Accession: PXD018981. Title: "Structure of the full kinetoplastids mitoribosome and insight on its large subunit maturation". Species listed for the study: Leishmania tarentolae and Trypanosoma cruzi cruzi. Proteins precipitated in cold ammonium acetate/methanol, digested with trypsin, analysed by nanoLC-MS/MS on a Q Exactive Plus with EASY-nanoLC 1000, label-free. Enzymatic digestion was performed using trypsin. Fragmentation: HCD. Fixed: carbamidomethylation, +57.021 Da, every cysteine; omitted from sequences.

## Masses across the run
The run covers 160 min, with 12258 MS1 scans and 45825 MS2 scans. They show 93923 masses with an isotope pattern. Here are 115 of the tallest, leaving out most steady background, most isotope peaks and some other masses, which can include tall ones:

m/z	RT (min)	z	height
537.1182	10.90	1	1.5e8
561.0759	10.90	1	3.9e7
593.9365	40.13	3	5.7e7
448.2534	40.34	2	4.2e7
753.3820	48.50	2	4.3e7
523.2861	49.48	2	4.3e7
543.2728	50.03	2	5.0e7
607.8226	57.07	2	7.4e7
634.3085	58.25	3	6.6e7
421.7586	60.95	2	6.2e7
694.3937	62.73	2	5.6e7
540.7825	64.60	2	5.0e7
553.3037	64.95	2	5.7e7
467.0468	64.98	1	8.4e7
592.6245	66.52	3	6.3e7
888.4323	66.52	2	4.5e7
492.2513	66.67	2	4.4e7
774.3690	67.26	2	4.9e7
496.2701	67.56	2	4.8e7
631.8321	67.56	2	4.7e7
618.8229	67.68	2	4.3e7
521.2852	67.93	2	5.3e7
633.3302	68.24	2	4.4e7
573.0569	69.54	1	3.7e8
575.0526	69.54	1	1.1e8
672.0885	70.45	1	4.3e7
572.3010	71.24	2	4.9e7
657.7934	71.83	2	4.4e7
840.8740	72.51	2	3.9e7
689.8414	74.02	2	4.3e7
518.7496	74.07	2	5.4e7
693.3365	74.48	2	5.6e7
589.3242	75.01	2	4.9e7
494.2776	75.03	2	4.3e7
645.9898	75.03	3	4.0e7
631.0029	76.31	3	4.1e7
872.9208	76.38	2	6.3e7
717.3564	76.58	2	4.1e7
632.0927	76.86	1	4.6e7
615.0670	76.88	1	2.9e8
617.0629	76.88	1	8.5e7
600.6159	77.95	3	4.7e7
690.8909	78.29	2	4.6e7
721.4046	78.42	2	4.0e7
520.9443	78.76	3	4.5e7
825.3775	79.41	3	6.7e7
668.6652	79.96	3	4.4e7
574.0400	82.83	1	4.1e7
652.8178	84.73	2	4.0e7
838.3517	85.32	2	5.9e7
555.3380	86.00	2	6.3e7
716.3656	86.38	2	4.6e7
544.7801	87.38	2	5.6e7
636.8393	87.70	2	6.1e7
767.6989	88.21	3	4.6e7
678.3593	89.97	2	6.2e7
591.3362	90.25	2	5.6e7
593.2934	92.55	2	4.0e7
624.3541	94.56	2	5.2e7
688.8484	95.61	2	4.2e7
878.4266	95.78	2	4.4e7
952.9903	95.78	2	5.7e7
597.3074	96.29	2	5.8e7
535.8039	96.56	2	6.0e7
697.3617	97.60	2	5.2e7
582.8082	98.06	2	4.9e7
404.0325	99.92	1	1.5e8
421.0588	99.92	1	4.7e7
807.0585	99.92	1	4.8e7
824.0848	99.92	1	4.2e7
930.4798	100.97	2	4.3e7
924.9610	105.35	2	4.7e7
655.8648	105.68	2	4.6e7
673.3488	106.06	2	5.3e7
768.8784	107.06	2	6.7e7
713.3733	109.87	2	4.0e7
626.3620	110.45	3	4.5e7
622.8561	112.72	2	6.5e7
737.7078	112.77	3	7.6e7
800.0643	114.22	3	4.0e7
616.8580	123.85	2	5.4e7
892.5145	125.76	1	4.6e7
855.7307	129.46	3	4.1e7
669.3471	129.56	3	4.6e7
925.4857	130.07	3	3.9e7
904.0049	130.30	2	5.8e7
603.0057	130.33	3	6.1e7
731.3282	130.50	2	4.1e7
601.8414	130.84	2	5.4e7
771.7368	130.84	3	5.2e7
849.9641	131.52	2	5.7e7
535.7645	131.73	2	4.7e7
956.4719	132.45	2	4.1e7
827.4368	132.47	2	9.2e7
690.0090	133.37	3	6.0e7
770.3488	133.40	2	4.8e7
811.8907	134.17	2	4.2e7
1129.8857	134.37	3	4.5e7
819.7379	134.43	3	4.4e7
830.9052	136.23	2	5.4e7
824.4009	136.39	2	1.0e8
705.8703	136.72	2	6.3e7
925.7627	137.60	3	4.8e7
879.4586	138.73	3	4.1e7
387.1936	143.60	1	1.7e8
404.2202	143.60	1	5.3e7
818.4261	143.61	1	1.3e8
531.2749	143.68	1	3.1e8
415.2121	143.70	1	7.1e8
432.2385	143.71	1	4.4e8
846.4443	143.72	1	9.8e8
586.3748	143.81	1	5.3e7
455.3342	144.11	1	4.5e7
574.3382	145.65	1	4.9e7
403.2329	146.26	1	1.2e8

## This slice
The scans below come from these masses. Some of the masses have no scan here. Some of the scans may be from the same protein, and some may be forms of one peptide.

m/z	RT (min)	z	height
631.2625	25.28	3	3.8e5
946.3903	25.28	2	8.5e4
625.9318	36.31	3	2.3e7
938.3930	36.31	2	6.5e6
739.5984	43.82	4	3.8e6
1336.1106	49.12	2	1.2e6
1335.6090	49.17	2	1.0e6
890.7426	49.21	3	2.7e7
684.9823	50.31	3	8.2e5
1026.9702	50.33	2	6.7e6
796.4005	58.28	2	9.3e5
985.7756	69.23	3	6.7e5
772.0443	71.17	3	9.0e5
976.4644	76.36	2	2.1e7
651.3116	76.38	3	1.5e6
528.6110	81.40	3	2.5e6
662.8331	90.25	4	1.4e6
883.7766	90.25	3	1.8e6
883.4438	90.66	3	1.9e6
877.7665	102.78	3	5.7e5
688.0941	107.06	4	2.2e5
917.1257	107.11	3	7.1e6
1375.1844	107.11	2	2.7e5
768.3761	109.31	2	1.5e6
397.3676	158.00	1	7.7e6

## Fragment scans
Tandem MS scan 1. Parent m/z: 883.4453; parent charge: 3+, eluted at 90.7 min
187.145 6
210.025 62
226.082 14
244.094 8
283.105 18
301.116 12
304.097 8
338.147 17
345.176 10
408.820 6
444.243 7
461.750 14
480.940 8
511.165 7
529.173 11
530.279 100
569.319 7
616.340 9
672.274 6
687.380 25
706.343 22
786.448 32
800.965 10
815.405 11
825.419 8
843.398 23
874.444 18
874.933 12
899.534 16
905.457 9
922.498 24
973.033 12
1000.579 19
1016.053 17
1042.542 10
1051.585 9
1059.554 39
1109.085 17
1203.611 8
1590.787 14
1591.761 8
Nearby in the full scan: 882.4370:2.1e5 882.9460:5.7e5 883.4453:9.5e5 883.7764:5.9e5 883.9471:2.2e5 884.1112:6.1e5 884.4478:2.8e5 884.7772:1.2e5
Annotation: b2-H2O = 226.082, b2 = 244.094, b3-H2O = 283.105, b3 = 301.116, GMD internal = 304.097, TTAA internal = 345.176, b5-H2O = 529.173, y11++ = 569.319, y6 = 616.340, y7 = 687.380, y8 = 786.448, y15++ = 800.965, y9 = 899.534, y10 = 1000.579, y19++ = 1016.053, y20++ = 1051.585, y21++ = 1109.085
Candidate: ENGMDASVEDRPPLHTLVAPTTAAR
Estimated confidence: 99%
Protein: Uncharacterized protein (LtaPh_1503300, A0A640KHI2)

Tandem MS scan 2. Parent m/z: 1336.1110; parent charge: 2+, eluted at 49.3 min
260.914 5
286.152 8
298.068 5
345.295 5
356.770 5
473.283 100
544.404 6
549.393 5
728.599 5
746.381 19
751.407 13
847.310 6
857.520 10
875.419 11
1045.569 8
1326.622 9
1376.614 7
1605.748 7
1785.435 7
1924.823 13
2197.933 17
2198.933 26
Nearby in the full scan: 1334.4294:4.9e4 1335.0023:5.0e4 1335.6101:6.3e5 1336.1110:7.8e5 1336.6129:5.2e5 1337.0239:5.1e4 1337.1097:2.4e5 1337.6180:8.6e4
Annotation: y2-NH3 = 286.152, y4 = 473.283, y7 = 746.381, y8 = 875.419, precursor-H2O++ = 1326.622, y13 = 1376.614, y16 = 1605.748, b20 = 1924.823, b23 = 2197.933, b23 isotope = 2198.933
Candidate: STSADRTTGTSAASPSSTEEGTDAVQR via the M+1 peak
Estimated confidence: 60%
Competing matches: something else, probability 40%
Protein: Uncharacterized protein (LtaPh_1503300, A0A640KHI2), if the peptide is right

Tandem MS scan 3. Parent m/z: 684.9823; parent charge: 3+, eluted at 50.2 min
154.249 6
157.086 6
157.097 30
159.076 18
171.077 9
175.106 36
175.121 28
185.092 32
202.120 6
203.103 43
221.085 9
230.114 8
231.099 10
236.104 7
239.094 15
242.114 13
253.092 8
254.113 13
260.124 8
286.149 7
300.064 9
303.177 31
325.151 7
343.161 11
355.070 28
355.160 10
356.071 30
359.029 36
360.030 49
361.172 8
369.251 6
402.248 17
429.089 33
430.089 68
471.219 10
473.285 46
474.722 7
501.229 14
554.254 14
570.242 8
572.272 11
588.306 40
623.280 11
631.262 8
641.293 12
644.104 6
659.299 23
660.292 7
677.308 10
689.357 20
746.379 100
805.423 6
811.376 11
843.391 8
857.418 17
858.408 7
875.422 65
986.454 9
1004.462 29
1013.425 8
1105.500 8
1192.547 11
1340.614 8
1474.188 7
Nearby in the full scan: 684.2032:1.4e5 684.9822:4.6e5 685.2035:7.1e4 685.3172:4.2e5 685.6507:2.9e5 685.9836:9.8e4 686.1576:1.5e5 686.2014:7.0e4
Annotation: TG internal = 159.076, a2 = 175.106, y1 = 175.121, b2-H2O = 185.092, b2 = 203.103, SAA internal = 230.114, TE internal = 231.099, b3-H2O = 242.114, b3 = 260.124, y2-NH3 = 286.149, y2 = 303.177, b4-H2O = 343.161, b4 = 361.172, y3 = 402.248, y4 = 473.285, b6-H2O = 501.229, b7-H2O = 572.272, y5 = 588.306, b8-H2O = 659.299, b8 = 677.308, y6 = 689.357, y7 = 746.379, b10-H2O = 843.391, y8-H2O = 857.418, y8 = 875.422, y9-H2O = 986.454, y9 = 1004.462, y10 = 1105.500, y11 = 1192.547
Candidate: TTGTSAASPSSTEEGTDAVQR
Estimated confidence: 99%
Protein: Uncharacterized protein (LtaPh_1503300, A0A640KHI2)

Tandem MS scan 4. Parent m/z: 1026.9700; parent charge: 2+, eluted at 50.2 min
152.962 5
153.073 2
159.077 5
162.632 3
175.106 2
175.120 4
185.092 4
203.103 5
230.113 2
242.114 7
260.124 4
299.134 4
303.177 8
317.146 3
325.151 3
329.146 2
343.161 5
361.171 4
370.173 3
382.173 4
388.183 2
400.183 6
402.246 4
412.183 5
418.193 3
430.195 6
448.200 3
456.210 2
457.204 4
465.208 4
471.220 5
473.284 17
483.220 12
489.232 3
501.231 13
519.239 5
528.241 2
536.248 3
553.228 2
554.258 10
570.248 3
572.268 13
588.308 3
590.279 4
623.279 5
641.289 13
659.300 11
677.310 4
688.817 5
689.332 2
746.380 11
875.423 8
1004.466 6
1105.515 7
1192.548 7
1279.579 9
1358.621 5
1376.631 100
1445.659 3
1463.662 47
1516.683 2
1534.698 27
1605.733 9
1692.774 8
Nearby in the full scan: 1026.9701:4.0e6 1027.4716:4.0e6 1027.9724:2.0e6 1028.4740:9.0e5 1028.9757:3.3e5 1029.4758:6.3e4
The same neutral mass as scan 3, in a different charge state and at about the same time. Recurring here: scan 3's y3, y4, y5, y7, y8, y9, y10 and y11.
Annotation: TG internal = 159.077, a2 = 175.106, y1 = 175.120, b2-H2O = 185.092, b2 = 203.103, SAA internal = 230.113, b3-H2O = 242.114, b3 = 260.124, y2 = 303.177, GTSA internal = 317.146, b4-H2O = 343.161, b4 = 361.171, y3 = 402.246, b5-H2O = 430.195, b5 = 448.200, y4 = 473.284, b6-H2O = 501.231, b6 = 519.239, b7-H2O = 572.268, y5 = 588.308, b7 = 590.279, b8-H2O = 659.300, b8 = 677.310, y13++ = 688.817, y7 = 746.380, y8 = 875.423, y9 = 1004.466, y10 = 1105.515, y11 = 1192.548, y12 = 1279.579, y13-H2O = 1358.621, y13 = 1376.631, y14-H2O = 1445.659, y14 = 1463.662, y15-H2O = 1516.683, y15 = 1534.698, y16 = 1605.733, y17 = 1692.774
Candidate: TTGTSAASPSSTEEGTDAVQR
Estimated confidence: 99%
Protein: Uncharacterized protein (LtaPh_1503300, A0A640KHI2)

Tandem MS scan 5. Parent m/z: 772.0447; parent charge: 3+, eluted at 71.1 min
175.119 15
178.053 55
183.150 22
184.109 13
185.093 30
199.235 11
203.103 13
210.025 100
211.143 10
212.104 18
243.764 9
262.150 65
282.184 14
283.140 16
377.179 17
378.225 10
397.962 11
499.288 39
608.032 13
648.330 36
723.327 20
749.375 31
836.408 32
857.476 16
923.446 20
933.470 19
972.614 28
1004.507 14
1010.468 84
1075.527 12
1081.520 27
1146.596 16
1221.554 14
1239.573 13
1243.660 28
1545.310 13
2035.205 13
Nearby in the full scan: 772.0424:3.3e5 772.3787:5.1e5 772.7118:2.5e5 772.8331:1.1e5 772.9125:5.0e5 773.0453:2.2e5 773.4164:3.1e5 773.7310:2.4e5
Annotation: y1 = 175.119, PL-CO internal = 183.150, PL internal = 211.143, y2 = 262.150, y3 = 377.179, y6 = 648.330, b7 = 723.327, y7 = 749.375, y8 = 836.408, y9 = 923.446, b9 = 933.470, b10 = 1004.507, y10 = 1010.468, b11 = 1075.527, y11 = 1081.520, y13-H2O = 1221.554, y13 = 1239.573
Candidate: YAKASSDPLAAGTASSSTGTLDSR
Estimated confidence: 99%
Protein: Uncharacterized protein (LtaPh_1503300, A0A640KHI2)

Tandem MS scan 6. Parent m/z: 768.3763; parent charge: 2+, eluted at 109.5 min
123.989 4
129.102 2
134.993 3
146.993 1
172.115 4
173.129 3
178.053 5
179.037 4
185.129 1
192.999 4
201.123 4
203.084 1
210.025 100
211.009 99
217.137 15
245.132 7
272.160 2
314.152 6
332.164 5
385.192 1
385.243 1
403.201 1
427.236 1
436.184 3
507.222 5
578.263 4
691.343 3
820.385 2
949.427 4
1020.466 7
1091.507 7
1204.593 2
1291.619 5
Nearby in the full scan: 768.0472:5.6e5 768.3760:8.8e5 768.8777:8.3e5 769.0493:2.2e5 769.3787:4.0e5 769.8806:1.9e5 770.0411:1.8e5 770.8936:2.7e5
Annotation: y1-H2O = 129.102, a2 = 217.137, b2 = 245.132, SLA internal = 272.160, b3-H2O = 314.152, b3 = 332.164, LSLA internal = 385.243, b4-H2O = 427.236, y3 = 436.184, y4 = 507.222, y5 = 578.263, y6 = 691.343, y7 = 820.385, y8 = 949.427, y9 = 1020.466, y10 = 1091.507, y11 = 1204.593, y12 = 1291.619
Candidate: MLSLAAEELAACEK
Estimated confidence: 99%
Protein: Uncharacterized protein (LtaPh_1503300, A0A640KHI2)

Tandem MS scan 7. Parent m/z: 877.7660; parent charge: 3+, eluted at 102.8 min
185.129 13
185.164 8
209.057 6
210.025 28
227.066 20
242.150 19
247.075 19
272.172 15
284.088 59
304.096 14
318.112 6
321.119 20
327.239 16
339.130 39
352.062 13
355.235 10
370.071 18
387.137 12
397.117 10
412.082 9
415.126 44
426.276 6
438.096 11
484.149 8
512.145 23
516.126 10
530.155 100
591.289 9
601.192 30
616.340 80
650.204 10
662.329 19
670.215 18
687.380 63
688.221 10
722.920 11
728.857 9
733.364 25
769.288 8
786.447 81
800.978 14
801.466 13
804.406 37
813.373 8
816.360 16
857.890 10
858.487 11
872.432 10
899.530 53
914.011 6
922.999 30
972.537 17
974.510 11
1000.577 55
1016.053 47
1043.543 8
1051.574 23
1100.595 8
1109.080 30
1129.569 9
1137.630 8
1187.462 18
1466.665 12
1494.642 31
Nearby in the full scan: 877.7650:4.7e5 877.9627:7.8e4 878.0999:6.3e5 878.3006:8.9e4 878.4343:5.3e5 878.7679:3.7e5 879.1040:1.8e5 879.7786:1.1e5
Relative to scan 1, this peptide measures about 17.04 Da lighter. Recurring here: that scan's y6, y7, y8, y9, y10, y19++, y20++ and y21++.
Annotation: b2-H2O = 209.057, b2 = 227.066, MD internal = 247.075, b3 = 284.088, GMD internal = 304.096, MDA internal = 318.112, b4-H2O = 397.117, b4 = 415.126, b5-H2O = 512.145, b5 = 530.155, b6 = 601.192, y6 = 616.340, b7-H2O = 670.215, y7 = 687.380, b7 = 688.221, y14++ = 722.920, b8-H2O = 769.288, y8 = 786.447, b15++ = 816.360, y16++ = 858.487, y9 = 899.530, y17++ = 922.999, y18++ = 972.537, y10 = 1000.577, y19++ = 1016.053, y20++ = 1051.574, y21++ = 1109.080, y11 = 1137.630, b11 = 1187.462, a14 = 1466.665, b14 = 1494.642
Candidate: EN[Ammonia-loss]GMDASVEDRPPLHTLVAPTTAAR
Estimated confidence: 75%
Competing matches: something else, probability 25%
Protein: Uncharacterized protein (LtaPh_1503300, A0A640KHI2), if the peptide is right

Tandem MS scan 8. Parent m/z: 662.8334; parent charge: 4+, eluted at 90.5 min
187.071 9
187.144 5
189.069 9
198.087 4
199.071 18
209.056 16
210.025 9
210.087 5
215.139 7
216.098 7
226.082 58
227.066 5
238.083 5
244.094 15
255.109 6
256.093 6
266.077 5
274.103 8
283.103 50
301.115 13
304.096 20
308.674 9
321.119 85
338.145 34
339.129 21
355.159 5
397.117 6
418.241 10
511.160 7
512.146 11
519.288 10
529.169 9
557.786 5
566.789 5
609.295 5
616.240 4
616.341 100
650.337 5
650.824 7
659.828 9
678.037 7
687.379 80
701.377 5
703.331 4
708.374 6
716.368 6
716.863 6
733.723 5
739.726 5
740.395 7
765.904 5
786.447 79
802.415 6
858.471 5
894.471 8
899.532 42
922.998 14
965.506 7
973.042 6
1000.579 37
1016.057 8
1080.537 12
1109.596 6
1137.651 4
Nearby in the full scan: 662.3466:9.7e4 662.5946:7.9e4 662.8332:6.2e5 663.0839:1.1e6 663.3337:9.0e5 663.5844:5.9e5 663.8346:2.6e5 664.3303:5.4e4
Same neutral mass as scan 1, in a different charge state and at about the same time. Recurring here: scan 1's b2, b3, y6, y7, y8, y9, y10 and y19++.
Annotation: DA internal = 187.071, TL-CO internal = 187.144, GM internal = 189.069, TL internal = 215.139, a2 = 216.098, b2-H2O = 226.082, b2-NH3 = 227.066, b2 = 244.094, DAS-H2O internal = 256.093, DAS internal = 274.103, b3-H2O = 283.103, b3 = 301.115, GMD internal = 304.096, y6++ = 308.674, y4 = 418.241, y5 = 519.288, b5-H2O = 529.169, y6 = 616.341, y7 = 687.379, y20+++ = 701.377, y21+++ = 739.726, y8 = 786.447, y23+++ = 802.415, y9 = 899.532, y17++ = 922.998, y10 = 1000.579, y19++ = 1016.057
Candidate: ENGMDASVEDRPPLHTLVAPTTAAR
Estimated confidence: 99%
Protein: Uncharacterized protein (LtaPh_1503300, A0A640KHI2)

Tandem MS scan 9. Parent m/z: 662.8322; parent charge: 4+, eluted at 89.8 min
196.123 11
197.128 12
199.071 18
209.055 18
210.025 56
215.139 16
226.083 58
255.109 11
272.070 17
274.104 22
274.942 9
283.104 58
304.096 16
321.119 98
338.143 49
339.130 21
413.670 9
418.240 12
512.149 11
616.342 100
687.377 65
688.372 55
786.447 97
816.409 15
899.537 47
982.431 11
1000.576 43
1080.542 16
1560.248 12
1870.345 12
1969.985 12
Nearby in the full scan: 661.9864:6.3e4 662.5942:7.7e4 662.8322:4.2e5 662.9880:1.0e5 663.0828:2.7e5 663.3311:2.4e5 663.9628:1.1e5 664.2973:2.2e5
Same precursor as scan 8. The peaks in common include scan 8's y4, y6, y7, y8, y9 and y10.
Annotation: TL-H2O internal = 197.128, TL internal = 215.139, b2-H2O = 226.083, DAS internal = 274.104, b3-H2O = 283.104, GMD internal = 304.096, y4 = 418.240, y6 = 616.342, y7 = 687.377, y8 = 786.447, y9 = 899.537, y10 = 1000.576
Candidate: ENGMDASVEDRPPLHTLVAPTTAAR
Estimated confidence: 90%
Protein: Uncharacterized protein (LtaPh_1503300, A0A640KHI2)

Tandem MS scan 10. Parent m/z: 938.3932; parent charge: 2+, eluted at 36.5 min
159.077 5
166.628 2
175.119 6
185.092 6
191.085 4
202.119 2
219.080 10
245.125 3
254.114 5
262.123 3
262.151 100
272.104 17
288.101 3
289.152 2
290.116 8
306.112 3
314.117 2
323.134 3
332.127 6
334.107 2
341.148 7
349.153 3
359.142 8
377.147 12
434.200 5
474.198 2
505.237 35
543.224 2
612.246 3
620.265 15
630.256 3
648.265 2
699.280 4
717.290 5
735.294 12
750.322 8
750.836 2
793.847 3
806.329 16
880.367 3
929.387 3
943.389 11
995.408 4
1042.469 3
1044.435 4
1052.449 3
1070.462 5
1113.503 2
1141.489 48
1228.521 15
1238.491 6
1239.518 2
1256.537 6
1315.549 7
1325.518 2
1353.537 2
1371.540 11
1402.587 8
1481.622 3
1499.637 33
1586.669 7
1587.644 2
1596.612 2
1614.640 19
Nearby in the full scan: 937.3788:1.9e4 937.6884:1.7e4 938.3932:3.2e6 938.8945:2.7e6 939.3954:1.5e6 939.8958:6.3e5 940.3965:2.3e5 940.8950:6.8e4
Annotation: b2 = 159.077, y1 = 175.119, SP internal = 185.092, SM-CO internal = 191.085, SM internal = 219.080, y2-NH3 = 245.125, a3 = 262.123, y2 = 262.151, b3-H2O = 272.104, SMS-H2O internal = 288.101, b3 = 290.116, SMS internal = 306.112, a4 = 349.153, b4-H2O = 359.142, b4 = 377.147, y4 = 434.200, b5 = 474.198, y5 = 505.237, b6-H2O = 543.224, y6 = 620.265, b7-H2O = 630.256, b7 = 648.265, b8-H2O = 717.290, b8 = 735.294, y15++ = 750.322, y16++ = 793.847, y8 = 806.329, precursor-H2O++ = 929.387, y9 = 943.389, a11 = 1042.469, y10 = 1044.435, b11-H2O = 1052.449, b11 = 1070.462, a12 = 1113.503, b12 = 1141.489, y12 = 1228.521, b13 = 1256.537, y13 = 1315.549, b14-H2O = 1353.537, b14 = 1371.540, y14 = 1402.587, y15 = 1499.637, y16 = 1586.669, b17-H2O = 1596.612, b17 = 1614.640
Candidate: ASMSPSSSPTHADDAGDSR
Estimated confidence: 99%
Protein: Uncharacterized protein (LtaPh_1503300, A0A640KHI2)

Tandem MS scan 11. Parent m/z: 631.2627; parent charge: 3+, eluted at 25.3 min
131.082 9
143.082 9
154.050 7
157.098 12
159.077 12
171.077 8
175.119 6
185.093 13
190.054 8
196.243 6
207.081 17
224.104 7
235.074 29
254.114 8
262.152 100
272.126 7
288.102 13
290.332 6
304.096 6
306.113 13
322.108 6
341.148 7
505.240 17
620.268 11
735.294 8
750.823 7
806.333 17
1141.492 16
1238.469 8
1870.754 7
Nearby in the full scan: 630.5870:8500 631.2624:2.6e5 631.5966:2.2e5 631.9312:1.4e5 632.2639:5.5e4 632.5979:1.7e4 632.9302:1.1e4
Relative to scan 10, the neutral mass is about 15.99 Da heavier. Recurring here: that scan's b2, y1, y2, y5, y6 and y8. Moved by the same mass: that scan's b3 to 306.113.
Annotation: a2 = 131.082, SP-CO internal = 157.098, b2 = 159.077, y1 = 175.119, SP internal = 185.093, SM[Oxidation]-CO internal = 207.081, SM[Oxidation] internal = 235.074, SPS-H2O internal = 254.114, y2 = 262.152, SPS internal = 272.126, b3-H2O = 288.102, SM[Oxidation]S-H2O internal = 304.096, b3 = 306.113, SM[Oxidation]S internal = 322.108, y5 = 505.240, y6 = 620.268, y7 = 735.294, y8 = 806.333, y11 = 1141.492
Candidate: ASM[Oxidation]SPSSSPTHADDAGDSR
Estimated confidence: 99%
Protein: Uncharacterized protein (LtaPh_1503300, A0A640KHI2)

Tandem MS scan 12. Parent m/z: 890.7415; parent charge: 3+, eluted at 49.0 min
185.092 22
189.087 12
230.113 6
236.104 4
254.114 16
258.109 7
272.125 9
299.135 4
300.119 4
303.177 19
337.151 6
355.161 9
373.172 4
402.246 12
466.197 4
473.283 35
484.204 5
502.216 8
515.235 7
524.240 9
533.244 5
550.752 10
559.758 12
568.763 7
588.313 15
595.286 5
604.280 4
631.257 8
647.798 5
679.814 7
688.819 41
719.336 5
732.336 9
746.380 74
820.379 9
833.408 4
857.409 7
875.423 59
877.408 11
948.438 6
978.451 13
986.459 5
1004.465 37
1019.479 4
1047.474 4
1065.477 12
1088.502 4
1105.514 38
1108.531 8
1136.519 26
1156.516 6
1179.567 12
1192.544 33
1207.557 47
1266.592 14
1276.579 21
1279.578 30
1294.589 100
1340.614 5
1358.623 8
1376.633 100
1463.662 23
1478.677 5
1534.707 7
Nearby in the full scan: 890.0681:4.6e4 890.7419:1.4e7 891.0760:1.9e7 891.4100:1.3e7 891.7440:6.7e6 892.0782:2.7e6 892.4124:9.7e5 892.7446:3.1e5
Against scan 4, this peptide measures about 617.28 Da heavier. The peaks in common include that scan's y9, y10, y11, y12, y13, y13++, y14 and y15. Shifted by that mass: scan 4's b2 to 820.379 (b8 here), b3 to 877.408 (b9 here), b4 to 978.451 (b10 here), b5 to 1065.477 (b11 here), b6 to 1136.519 (b12 here).
Annotation: SP internal = 185.092, b2 = 189.087, SAA internal = 230.113, SPS-H2O internal = 254.114, b3-H2O = 258.109, SPS internal = 272.125, y2 = 303.177, PSST internal = 373.172, y3 = 402.246, y4 = 473.283, PSSTE internal = 502.216, b11-H2O++ = 524.240, b11++ = 533.244, b12-H2O++ = 559.758, b12++ = 568.763, y5 = 588.313, b13++ = 604.280, PSSTEE internal = 631.257, b14++ = 647.798, y13-H2O++ = 679.814, y13++ = 688.819, b7 = 719.336, y14++ = 732.336, y7 = 746.380, b8 = 820.379, y8-H2O = 857.409, y8 = 875.423, b9 = 877.408, b10 = 978.451, y9-H2O = 986.459, y9 = 1004.465, b11-H2O = 1047.474, b11 = 1065.477, y10 = 1105.514, a12 = 1108.531, b12 = 1136.519, a13 = 1179.567, y11 = 1192.544, b13 = 1207.557, a14 = 1266.592, b14-H2O = 1276.579, y12 = 1279.578, b14 = 1294.589, y13-H2O = 1358.623, y13 = 1376.633, y14 = 1463.662, b16 = 1478.677, y15 = 1534.707
Candidate: STSADRTTGTSAASPSSTEEGTDAVQR
Estimated confidence: 99%
Protein: Uncharacterized protein (LtaPh_1503300, A0A640KHI2)

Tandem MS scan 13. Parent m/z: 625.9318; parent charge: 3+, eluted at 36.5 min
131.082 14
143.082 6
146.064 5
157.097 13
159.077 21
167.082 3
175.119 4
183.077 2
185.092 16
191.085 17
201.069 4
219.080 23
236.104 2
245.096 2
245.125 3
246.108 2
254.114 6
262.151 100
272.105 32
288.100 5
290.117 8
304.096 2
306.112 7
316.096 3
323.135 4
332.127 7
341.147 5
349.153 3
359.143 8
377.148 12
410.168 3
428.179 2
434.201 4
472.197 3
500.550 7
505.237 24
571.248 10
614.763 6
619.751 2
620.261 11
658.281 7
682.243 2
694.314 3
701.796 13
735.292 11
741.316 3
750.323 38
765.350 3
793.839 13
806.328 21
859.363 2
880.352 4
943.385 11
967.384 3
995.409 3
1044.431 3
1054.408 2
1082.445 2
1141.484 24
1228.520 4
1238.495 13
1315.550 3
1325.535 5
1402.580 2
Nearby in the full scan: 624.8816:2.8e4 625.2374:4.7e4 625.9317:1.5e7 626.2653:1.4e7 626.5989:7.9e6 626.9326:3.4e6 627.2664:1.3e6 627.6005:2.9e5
Same neutral mass as scan 10, in a different charge state and at about the same time. Recurring here: that scan's y8, y9, y10, y12, y13, y14, y15++ and y16++.
Annotation: a2 = 131.082, SP-CO internal = 157.097, b2 = 159.077, SP-H2O internal = 167.082, y1 = 175.119, SP internal = 185.092, SM-CO internal = 191.085, SM-H2O internal = 201.069, SM internal = 219.080, y2-NH3 = 245.125, y2 = 262.151, b3-H2O = 272.105, SMS-H2O internal = 288.100, b3 = 290.117, SMS internal = 306.112, a4 = 349.153, b4-H2O = 359.143, b4 = 377.148, y4 = 434.201, y9++ = 472.197, y5 = 505.237, b12++ = 571.248, y12++ = 614.763, y6 = 620.261, y13++ = 658.281, y14++ = 701.796, b8 = 735.292, y15++ = 750.323, y16++ = 793.839, y8 = 806.328, y17++ = 859.363, y9 = 943.385, y10 = 1044.431, b12 = 1141.484, y12 = 1228.520, y13 = 1315.550, y14 = 1402.580
Candidate: ASMSPSSSPTHADDAGDSR
Estimated confidence: 99%
Protein: Uncharacterized protein (LtaPh_1503300, A0A640KHI2)

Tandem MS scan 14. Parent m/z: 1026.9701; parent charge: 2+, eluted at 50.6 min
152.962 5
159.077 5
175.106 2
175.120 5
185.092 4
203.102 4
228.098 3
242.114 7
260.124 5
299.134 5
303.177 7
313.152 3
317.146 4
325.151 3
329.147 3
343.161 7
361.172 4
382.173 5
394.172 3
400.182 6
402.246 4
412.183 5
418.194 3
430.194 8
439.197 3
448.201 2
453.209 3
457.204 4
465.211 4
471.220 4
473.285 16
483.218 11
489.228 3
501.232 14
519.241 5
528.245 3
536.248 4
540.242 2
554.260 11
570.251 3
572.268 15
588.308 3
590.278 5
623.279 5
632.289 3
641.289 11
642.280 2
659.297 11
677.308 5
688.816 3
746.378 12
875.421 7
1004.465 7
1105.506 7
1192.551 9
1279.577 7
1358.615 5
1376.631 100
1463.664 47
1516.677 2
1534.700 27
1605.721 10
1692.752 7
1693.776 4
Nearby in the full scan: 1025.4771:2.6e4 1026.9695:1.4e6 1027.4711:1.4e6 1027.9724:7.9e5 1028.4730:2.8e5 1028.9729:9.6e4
The same precursor as scan 4 and at about the same time. Shared peaks include that scan's y11, y12, y13, y13++, y14, y15, y16 and y17.
Annotation: TG internal = 159.077, a2 = 175.106, y1 = 175.120, b2-H2O = 185.092, b2 = 203.102, b3-H2O = 242.114, b3 = 260.124, y2 = 303.177, GTSA internal = 317.146, b4-H2O = 343.161, b4 = 361.172, y3 = 402.246, b5-H2O = 430.194, b5 = 448.201, y4 = 473.285, b6-H2O = 501.232, b6 = 519.241, b7-H2O = 572.268, y5 = 588.308, b7 = 590.278, b8-H2O = 659.297, b8 = 677.308, y13++ = 688.816, y7 = 746.378, y8 = 875.421, y9 = 1004.465, y10 = 1105.506, y11 = 1192.551, y12 = 1279.577, y13-H2O = 1358.615, y13 = 1376.631, y14 = 1463.664, y15-H2O = 1516.677, y15 = 1534.700, y16 = 1605.721, y17 = 1692.752
Candidate: TTGTSAASPSSTEEGTDAVQR
Estimated confidence: 99%
Protein: Uncharacterized protein (LtaPh_1503300, A0A640KHI2)

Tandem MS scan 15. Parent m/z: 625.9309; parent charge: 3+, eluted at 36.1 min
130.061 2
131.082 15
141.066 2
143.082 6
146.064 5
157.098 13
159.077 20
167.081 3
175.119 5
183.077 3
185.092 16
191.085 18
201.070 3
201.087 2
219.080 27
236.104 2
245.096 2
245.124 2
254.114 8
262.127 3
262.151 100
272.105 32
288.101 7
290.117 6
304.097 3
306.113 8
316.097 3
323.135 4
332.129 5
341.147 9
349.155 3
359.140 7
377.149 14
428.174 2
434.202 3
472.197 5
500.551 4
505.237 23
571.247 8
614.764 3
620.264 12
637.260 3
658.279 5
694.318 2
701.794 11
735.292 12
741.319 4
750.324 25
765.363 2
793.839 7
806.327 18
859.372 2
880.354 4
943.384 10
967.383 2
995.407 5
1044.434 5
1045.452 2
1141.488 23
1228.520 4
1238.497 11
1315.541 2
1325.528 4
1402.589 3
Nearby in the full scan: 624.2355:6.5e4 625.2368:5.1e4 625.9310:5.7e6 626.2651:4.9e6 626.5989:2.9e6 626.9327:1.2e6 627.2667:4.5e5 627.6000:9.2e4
The same neutral mass as scan 10, at another charge and at about the same time. Shared peaks include scan 10's y8, y9, y10, y12, y13, y14, y15++ and y16++.
Annotation: a2 = 131.082, b2-H2O = 141.066, SP-CO internal = 157.098, b2 = 159.077, SP-H2O internal = 167.081, y1 = 175.119, SP internal = 185.092, SM-CO internal = 191.085, SM-H2O internal = 201.070, SM internal = 219.080, y2-NH3 = 245.124, y2 = 262.151, b3-H2O = 272.105, SMS-H2O internal = 288.101, b3 = 290.117, SMS internal = 306.113, a4 = 349.155, b4-H2O = 359.140, b4 = 377.149, y4 = 434.202, y9++ = 472.197, y5 = 505.237, b12++ = 571.247, y12++ = 614.764, y6 = 620.264, PTHADD internal = 637.260, y13++ = 658.279, y14++ = 701.794, b8 = 735.292, y15-H2O++ = 741.319, y15++ = 750.324, y16++ = 793.839, y8 = 806.327, y9 = 943.384, y10 = 1044.434, b12 = 1141.488, y12 = 1228.520, y13 = 1315.541, y14 = 1402.589
Candidate: ASMSPSSSPTHADDAGDSR
Estimated confidence: 99%
Protein: Uncharacterized protein (LtaPh_1503300, A0A640KHI2)

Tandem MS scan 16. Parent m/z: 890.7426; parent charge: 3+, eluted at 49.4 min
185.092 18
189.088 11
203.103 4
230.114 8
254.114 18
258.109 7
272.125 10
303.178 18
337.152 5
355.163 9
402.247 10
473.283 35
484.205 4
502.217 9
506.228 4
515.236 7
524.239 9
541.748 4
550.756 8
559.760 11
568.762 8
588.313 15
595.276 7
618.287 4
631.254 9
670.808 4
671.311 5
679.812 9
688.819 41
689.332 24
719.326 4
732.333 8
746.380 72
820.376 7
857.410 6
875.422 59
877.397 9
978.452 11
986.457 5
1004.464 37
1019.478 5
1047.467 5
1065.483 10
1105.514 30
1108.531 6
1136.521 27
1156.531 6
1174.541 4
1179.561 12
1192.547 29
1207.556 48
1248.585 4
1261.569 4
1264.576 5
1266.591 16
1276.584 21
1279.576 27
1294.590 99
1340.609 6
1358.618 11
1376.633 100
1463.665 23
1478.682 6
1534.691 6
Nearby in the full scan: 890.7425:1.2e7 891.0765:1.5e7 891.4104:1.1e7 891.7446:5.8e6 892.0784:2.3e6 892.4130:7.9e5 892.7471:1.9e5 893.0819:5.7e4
The same precursor as scan 12 and at about the same time. The peaks in common include that scan's y10, y11, y12, y13, y13++, y14, y14++ and y15.
Annotation: SP internal = 185.092, b2 = 189.088, TT internal = 203.103, SAA internal = 230.114, SPS-H2O internal = 254.114, b3-H2O = 258.109, SPS internal = 272.125, y2 = 303.178, y3 = 402.247, y4 = 473.283, PSSTE internal = 502.217, b11-H2O++ = 524.239, b12-H2O++ = 559.760, b12++ = 568.762, y5 = 588.313, b13-H2O++ = 595.276, b6 = 618.287, PSSTEE internal = 631.254, y13-H2O++ = 679.812, y13++ = 688.819, b7 = 719.326, y14++ = 732.333, y7 = 746.380, b8 = 820.376, y8-H2O = 857.410, y8 = 875.422, b9 = 877.397, b10 = 978.452, y9-H2O = 986.457, y9 = 1004.464, b11-H2O = 1047.467, b11 = 1065.483, y10 = 1105.514, a12 = 1108.531, b12 = 1136.521, y11-H2O = 1174.541, a13 = 1179.561, y11 = 1192.547, b13 = 1207.556, y12-H2O = 1261.569, a14 = 1266.591, b14-H2O = 1276.584, y12 = 1279.576, b14 = 1294.590, y13-H2O = 1358.618, y13 = 1376.633, y14 = 1463.665, b16 = 1478.682, y15 = 1534.691
Candidate: STSADRTTGTSAASPSSTEEGTDAVQR
Estimated confidence: 99%
Protein: Uncharacterized protein (LtaPh_1503300, A0A640KHI2)

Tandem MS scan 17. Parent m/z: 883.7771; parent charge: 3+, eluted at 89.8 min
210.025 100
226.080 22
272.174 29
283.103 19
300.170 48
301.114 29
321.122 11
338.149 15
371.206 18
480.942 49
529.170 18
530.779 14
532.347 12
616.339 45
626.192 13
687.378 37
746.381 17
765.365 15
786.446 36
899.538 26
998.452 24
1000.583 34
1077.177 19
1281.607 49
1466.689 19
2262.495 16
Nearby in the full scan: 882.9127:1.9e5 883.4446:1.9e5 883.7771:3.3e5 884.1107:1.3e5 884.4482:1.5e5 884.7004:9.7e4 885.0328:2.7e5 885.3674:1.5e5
Annotation: b2-H2O = 226.080, b3-H2O = 283.103, y3-NH3 = 300.170, b3 = 301.114, b5-H2O = 529.170, y6 = 616.339, y7 = 687.378, y8 = 786.446, y9 = 899.538, y10 = 1000.583
Candidate: ENGMDASVEDRPPLHTLVAPTTAAR via the M+1 peak
Estimated confidence: 90%
Protein: Uncharacterized protein (LtaPh_1503300, A0A640KHI2)

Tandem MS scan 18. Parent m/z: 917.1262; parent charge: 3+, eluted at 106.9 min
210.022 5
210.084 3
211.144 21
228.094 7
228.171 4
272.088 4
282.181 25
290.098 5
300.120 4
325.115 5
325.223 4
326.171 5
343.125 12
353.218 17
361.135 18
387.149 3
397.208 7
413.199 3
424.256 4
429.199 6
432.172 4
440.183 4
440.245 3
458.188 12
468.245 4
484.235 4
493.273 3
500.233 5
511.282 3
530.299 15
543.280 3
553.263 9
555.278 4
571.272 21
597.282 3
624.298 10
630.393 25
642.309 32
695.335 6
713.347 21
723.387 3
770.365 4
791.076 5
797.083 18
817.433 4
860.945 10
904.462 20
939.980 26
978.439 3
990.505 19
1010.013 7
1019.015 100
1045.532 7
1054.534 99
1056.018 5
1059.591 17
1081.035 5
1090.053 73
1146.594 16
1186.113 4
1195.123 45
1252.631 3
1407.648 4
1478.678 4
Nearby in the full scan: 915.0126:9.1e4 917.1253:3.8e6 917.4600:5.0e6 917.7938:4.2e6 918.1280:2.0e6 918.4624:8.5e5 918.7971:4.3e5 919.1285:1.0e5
Annotation: PL internal = 211.144, SSD-H2O internal = 272.088, PLA internal = 282.181, SSD internal = 290.098, SDP internal = 300.120, DPL internal = 326.171, b4-H2O = 343.125, PLAA internal = 353.218, b4 = 361.135, SSDP internal = 387.149, DPLA internal = 397.208, b5-H2O = 440.183, b5 = 458.188, y9++ = 530.299, a6 = 543.280, b6-H2O = 553.263, b6 = 571.272, b7-H2O = 624.298, y5 = 630.393, b7 = 642.309, b8-H2O = 695.335, b8 = 713.347, y13++ = 723.387, b9 = 770.365, y15++ = 817.433, y16++ = 860.945, y17++ = 904.462, y18++ = 939.980, y19++ = 990.505, y20-H2O++ = 1010.013, y20++ = 1019.015, y21-H2O++ = 1045.532, y21++ = 1054.534, y9 = 1059.591, y22++ = 1090.053, y23++ = 1146.594, y24-H2O++ = 1186.113, y24++ = 1195.123, y25++ = 1252.631
Candidate: ASSDPLAAGTASSSTGTLDSRADTLLQR
Estimated confidence: 99%
Protein: Uncharacterized protein (LtaPh_1503300, A0A640KHI2)

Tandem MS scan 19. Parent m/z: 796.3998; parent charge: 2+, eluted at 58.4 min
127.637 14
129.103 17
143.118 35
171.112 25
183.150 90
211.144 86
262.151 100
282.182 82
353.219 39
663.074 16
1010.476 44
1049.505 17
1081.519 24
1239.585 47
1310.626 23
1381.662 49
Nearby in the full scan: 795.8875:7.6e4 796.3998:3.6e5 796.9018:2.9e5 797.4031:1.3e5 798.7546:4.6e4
Relative to scan 5, the neutral mass is about 722.33 Da lighter. The peaks in common include that scan's y2, y10, y11 and y13. Shifted by that mass: scan 5's b9 to 211.144 (b2 here), b10 to 282.182 (b3 here).
Annotation: a2 = 183.150, b2 = 211.144, y2 = 262.151, b3 = 282.182, b4 = 353.219, y10 = 1010.476, y11 = 1081.519, y13 = 1239.585, y14 = 1310.626, y15 = 1381.662
Candidate: PLAAGTASSSTGTLDSR
Estimated confidence: 90%
Protein: Uncharacterized protein (LtaPh_1503300, A0A640KHI2)

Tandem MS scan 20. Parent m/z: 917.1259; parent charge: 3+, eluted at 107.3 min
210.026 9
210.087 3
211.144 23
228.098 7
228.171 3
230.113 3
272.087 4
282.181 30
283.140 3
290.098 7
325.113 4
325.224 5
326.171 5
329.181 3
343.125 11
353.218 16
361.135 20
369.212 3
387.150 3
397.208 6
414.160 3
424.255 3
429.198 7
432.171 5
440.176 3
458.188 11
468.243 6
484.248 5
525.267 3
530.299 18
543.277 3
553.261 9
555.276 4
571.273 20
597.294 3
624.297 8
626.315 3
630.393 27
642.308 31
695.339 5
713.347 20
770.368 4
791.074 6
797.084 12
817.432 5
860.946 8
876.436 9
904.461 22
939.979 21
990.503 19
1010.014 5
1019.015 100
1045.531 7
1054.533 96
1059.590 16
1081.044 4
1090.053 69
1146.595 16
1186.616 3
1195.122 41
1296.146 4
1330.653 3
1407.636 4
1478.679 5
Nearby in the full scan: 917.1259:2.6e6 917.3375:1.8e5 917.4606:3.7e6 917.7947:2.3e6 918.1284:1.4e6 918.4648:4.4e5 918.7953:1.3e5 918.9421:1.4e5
Same precursor as scan 18 and at about the same time. Recurring here: that scan's y17++, y18++, y19++, y20++, y21++, y22++, y23++ and y24++.
Annotation: PL internal = 211.144, b3-H2O = 228.098, AGT internal = 230.113, SSD-H2O internal = 272.087, PLA internal = 282.181, SSD internal = 290.098, DPL internal = 326.171, b4-H2O = 343.125, PLAA internal = 353.218, b4 = 361.135, SSDP internal = 387.150, DPLA internal = 397.208, b5-H2O = 440.176, b5 = 458.188, y9++ = 530.299, a6 = 543.277, b6-H2O = 553.261, b6 = 571.273, b7-H2O = 624.297, y5 = 630.393, b7 = 642.308, b8-H2O = 695.339, b8 = 713.347, b9 = 770.368, y15++ = 817.432, y16++ = 860.946, y17++ = 904.461, y18++ = 939.979, y19++ = 990.503, y20-H2O++ = 1010.014, y20++ = 1019.015, y21-H2O++ = 1045.531, y21++ = 1054.533, y9 = 1059.590, y22-H2O++ = 1081.044, y22++ = 1090.053, y23++ = 1146.595, y24-NH3++ = 1186.616, y24++ = 1195.122, y26++ = 1296.146, y27-H2O++ = 1330.653
Candidate: ASSDPLAAGTASSSTGTLDSRADTLLQR
Estimated confidence: 90%
Protein: Uncharacterized protein (LtaPh_1503300, A0A640KHI2)

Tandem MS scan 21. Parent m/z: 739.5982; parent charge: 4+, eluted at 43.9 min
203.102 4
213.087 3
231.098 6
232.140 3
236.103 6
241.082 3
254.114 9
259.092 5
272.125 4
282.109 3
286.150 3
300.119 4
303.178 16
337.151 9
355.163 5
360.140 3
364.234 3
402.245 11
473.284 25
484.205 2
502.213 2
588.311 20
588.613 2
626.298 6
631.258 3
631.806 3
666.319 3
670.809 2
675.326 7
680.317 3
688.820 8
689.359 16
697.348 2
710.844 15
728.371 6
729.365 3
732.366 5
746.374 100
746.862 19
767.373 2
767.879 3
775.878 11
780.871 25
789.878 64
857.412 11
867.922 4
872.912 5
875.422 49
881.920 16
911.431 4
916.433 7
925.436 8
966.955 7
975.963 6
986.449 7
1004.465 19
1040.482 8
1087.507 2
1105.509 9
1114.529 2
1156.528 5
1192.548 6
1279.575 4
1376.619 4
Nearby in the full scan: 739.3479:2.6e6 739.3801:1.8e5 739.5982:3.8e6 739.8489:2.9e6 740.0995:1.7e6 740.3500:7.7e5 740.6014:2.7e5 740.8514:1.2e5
Annotation: TT internal = 203.102, TE-H2O internal = 213.087, TE internal = 231.098, EE-H2O internal = 241.082, SPS-H2O internal = 254.114, EE internal = 259.092, SPS internal = 272.125, y2-NH3 = 286.150, y2 = 303.178, TEE internal = 360.140, y3 = 402.245, y4 = 473.284, PSSTE internal = 502.213, y5 = 588.311, PSSTEE internal = 631.258, b12++ = 631.806, b13-H2O++ = 666.319, b13++ = 675.326, y13++ = 688.820, y6 = 689.359, b14++ = 710.844, y7-H2O = 728.371, y7 = 746.374, b16-H2O++ = 780.871, b16++ = 789.878, y8-H2O = 857.412, b18-H2O++ = 872.912, y8 = 875.422, b18++ = 881.920, b19-H2O++ = 916.433, b19++ = 925.436, b20-H2O++ = 966.955, b20++ = 975.963, y9 = 1004.465, b21++ = 1040.482, b10-NH3 = 1087.507, y10 = 1105.509, y11 = 1192.548, y12 = 1279.575, y13 = 1376.619
Candidate: QRSTSADRTTGTSAASPSSTEEGTDAVQR via the M+1 peak
Estimated confidence: 95%
Protein: Uncharacterized protein (LtaPh_1503300, A0A640KHI2)

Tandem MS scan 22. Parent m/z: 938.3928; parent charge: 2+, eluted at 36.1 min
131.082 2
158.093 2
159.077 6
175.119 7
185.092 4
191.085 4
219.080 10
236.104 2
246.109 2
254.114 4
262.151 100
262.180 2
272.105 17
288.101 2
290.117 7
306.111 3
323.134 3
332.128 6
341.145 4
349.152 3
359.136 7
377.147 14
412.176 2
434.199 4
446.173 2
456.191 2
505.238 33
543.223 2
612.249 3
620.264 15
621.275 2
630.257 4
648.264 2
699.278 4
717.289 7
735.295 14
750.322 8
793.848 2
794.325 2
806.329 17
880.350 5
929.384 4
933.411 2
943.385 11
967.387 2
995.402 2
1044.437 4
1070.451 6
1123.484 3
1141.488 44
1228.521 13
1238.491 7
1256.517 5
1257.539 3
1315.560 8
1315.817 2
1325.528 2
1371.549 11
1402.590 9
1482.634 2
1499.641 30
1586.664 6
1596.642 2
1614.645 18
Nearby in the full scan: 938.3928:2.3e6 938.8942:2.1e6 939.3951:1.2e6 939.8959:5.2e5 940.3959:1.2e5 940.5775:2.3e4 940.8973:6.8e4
The same neutral mass as scan 15, at another charge and at about the same time. The peaks in common include that scan's y8, y9, y10, y12, y13, y14, y15++ and y16++.
Annotation: a2 = 131.082, y1-NH3 = 158.093, b2 = 159.077, y1 = 175.119, SP internal = 185.092, SM-CO internal = 191.085, SM internal = 219.080, y2 = 262.151, b3-H2O = 272.105, SMS-H2O internal = 288.101, b3 = 290.117, SMS internal = 306.111, a4 = 349.152, b4-H2O = 359.136, b4 = 377.147, y4 = 434.199, b5-H2O = 456.191, y5 = 505.238, b6-H2O = 543.223, y6 = 620.264, b7-H2O = 630.257, b7 = 648.264, b8-H2O = 717.289, b8 = 735.295, y15++ = 750.322, y16++ = 793.848, y8 = 806.329, precursor-H2O++ = 929.384, b10 = 933.411, y9 = 943.385, y10 = 1044.437, b11 = 1070.451, b12-H2O = 1123.484, b12 = 1141.488, y12 = 1228.521, b13-H2O = 1238.491, b13 = 1256.517, y13 = 1315.560, b14 = 1371.549, y14 = 1402.590, y15-NH3 = 1482.634, y15 = 1499.641, y16 = 1586.664, b17-H2O = 1596.642, b17 = 1614.645
Candidate: ASMSPSSSPTHADDAGDSR
Estimated confidence: 99%
Protein: Uncharacterized protein (LtaPh_1503300, A0A640KHI2)

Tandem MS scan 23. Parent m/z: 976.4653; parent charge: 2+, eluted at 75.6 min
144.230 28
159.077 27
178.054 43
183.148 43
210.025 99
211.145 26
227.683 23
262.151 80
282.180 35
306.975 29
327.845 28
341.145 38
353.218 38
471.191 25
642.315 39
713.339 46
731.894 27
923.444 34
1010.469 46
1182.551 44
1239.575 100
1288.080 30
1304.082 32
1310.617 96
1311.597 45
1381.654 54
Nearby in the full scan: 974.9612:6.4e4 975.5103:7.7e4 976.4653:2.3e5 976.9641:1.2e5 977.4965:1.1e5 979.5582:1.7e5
Against scan 19, the neutral mass is about 360.13 Da heavier. Shared peaks include that scan's y2, y10, y13, y14 and y15. Moved by the same mass: that scan's b3 to 642.315 (b7 here), b4 to 713.339 (b8 here).
Annotation: b2 = 159.077, PL-CO internal = 183.148, PL internal = 211.145, y2 = 262.151, PLA internal = 282.180, PLAA internal = 353.218, b7 = 642.315, b8 = 713.339, y9 = 923.444, y10 = 1010.469, y12 = 1182.551, y13 = 1239.575, y14 = 1310.617, y15 = 1381.654
Candidate: ASSDPLAAGTASSSTGTLDSR
Estimated confidence: 90%
Protein: Uncharacterized protein (LtaPh_1503300, A0A640KHI2)

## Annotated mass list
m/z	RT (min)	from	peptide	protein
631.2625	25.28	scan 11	ASM[Oxidation]SPSSSPTHADDAGDSR	Uncharacterized protein (A0A640KHI2)
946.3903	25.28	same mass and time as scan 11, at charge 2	ASM[Oxidation]SPSSSPTHADDAGDSR	Uncharacterized protein (A0A640KHI2)
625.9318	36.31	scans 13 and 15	ASMSPSSSPTHADDAGDSR	Uncharacterized protein (A0A640KHI2)
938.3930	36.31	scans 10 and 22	ASMSPSSSPTHADDAGDSR	Uncharacterized protein (A0A640KHI2)
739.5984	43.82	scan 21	QRSTSADRTTGTSAASPSSTEEGTDAVQR via the M+1 peak	Uncharacterized protein (A0A640KHI2)
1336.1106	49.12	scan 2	STSADRTTGTSAASPSSTEEGTDAVQR via the M+1 peak (uncertain)	Uncharacterized protein (A0A640KHI2), if the peptide is right
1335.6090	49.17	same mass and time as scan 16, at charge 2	STSADRTTGTSAASPSSTEEGTDAVQR	Uncharacterized protein (A0A640KHI2)
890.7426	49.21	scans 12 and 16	STSADRTTGTSAASPSSTEEGTDAVQR	Uncharacterized protein (A0A640KHI2)
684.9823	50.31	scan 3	TTGTSAASPSSTEEGTDAVQR	Uncharacterized protein (A0A640KHI2)
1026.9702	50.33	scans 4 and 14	TTGTSAASPSSTEEGTDAVQR	Uncharacterized protein (A0A640KHI2)
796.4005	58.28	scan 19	PLAAGTASSSTGTLDSR	Uncharacterized protein (A0A640KHI2)
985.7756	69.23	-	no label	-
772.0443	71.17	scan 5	YAKASSDPLAAGTASSSTGTLDSR	Uncharacterized protein (A0A640KHI2)
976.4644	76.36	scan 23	ASSDPLAAGTASSSTGTLDSR	Uncharacterized protein (A0A640KHI2)
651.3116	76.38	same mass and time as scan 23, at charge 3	ASSDPLAAGTASSSTGTLDSR	Uncharacterized protein (A0A640KHI2)
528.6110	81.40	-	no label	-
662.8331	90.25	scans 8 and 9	ENGMDASVEDRPPLHTLVAPTTAAR	Uncharacterized protein (A0A640KHI2)
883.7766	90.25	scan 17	ENGMDASVEDRPPLHTLVAPTTAAR via the M+1 peak	Uncharacterized protein (A0A640KHI2)
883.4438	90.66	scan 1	ENGMDASVEDRPPLHTLVAPTTAAR	Uncharacterized protein (A0A640KHI2)
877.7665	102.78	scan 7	EN[Ammonia-loss]GMDASVEDRPPLHTLVAPTTAAR (uncertain)	Uncharacterized protein (A0A640KHI2), if the peptide is right
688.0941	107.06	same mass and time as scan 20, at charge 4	ASSDPLAAGTASSSTGTLDSRADTLLQR	Uncharacterized protein (A0A640KHI2)
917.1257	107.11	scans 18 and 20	ASSDPLAAGTASSSTGTLDSRADTLLQR	Uncharacterized protein (A0A640KHI2)
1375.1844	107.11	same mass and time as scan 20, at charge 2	ASSDPLAAGTASSSTGTLDSRADTLLQR	Uncharacterized protein (A0A640KHI2)
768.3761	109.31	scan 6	MLSLAAEELAACEK	Uncharacterized protein (A0A640KHI2)
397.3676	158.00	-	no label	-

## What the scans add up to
- Scans 1, 3, 4, 5, 6, 8, 9, 10, 11, 12, 13, 14, 15, 16, 17, 18, 19, 20, 21, 22 and 23: 10 peptides of Uncharacterized protein (LtaPh_1503300, A0A640KHI2). These scans cover residues 622-683, 702-726 and 732-762 of its 799 residues. Scans 2 and 7 may belong here too.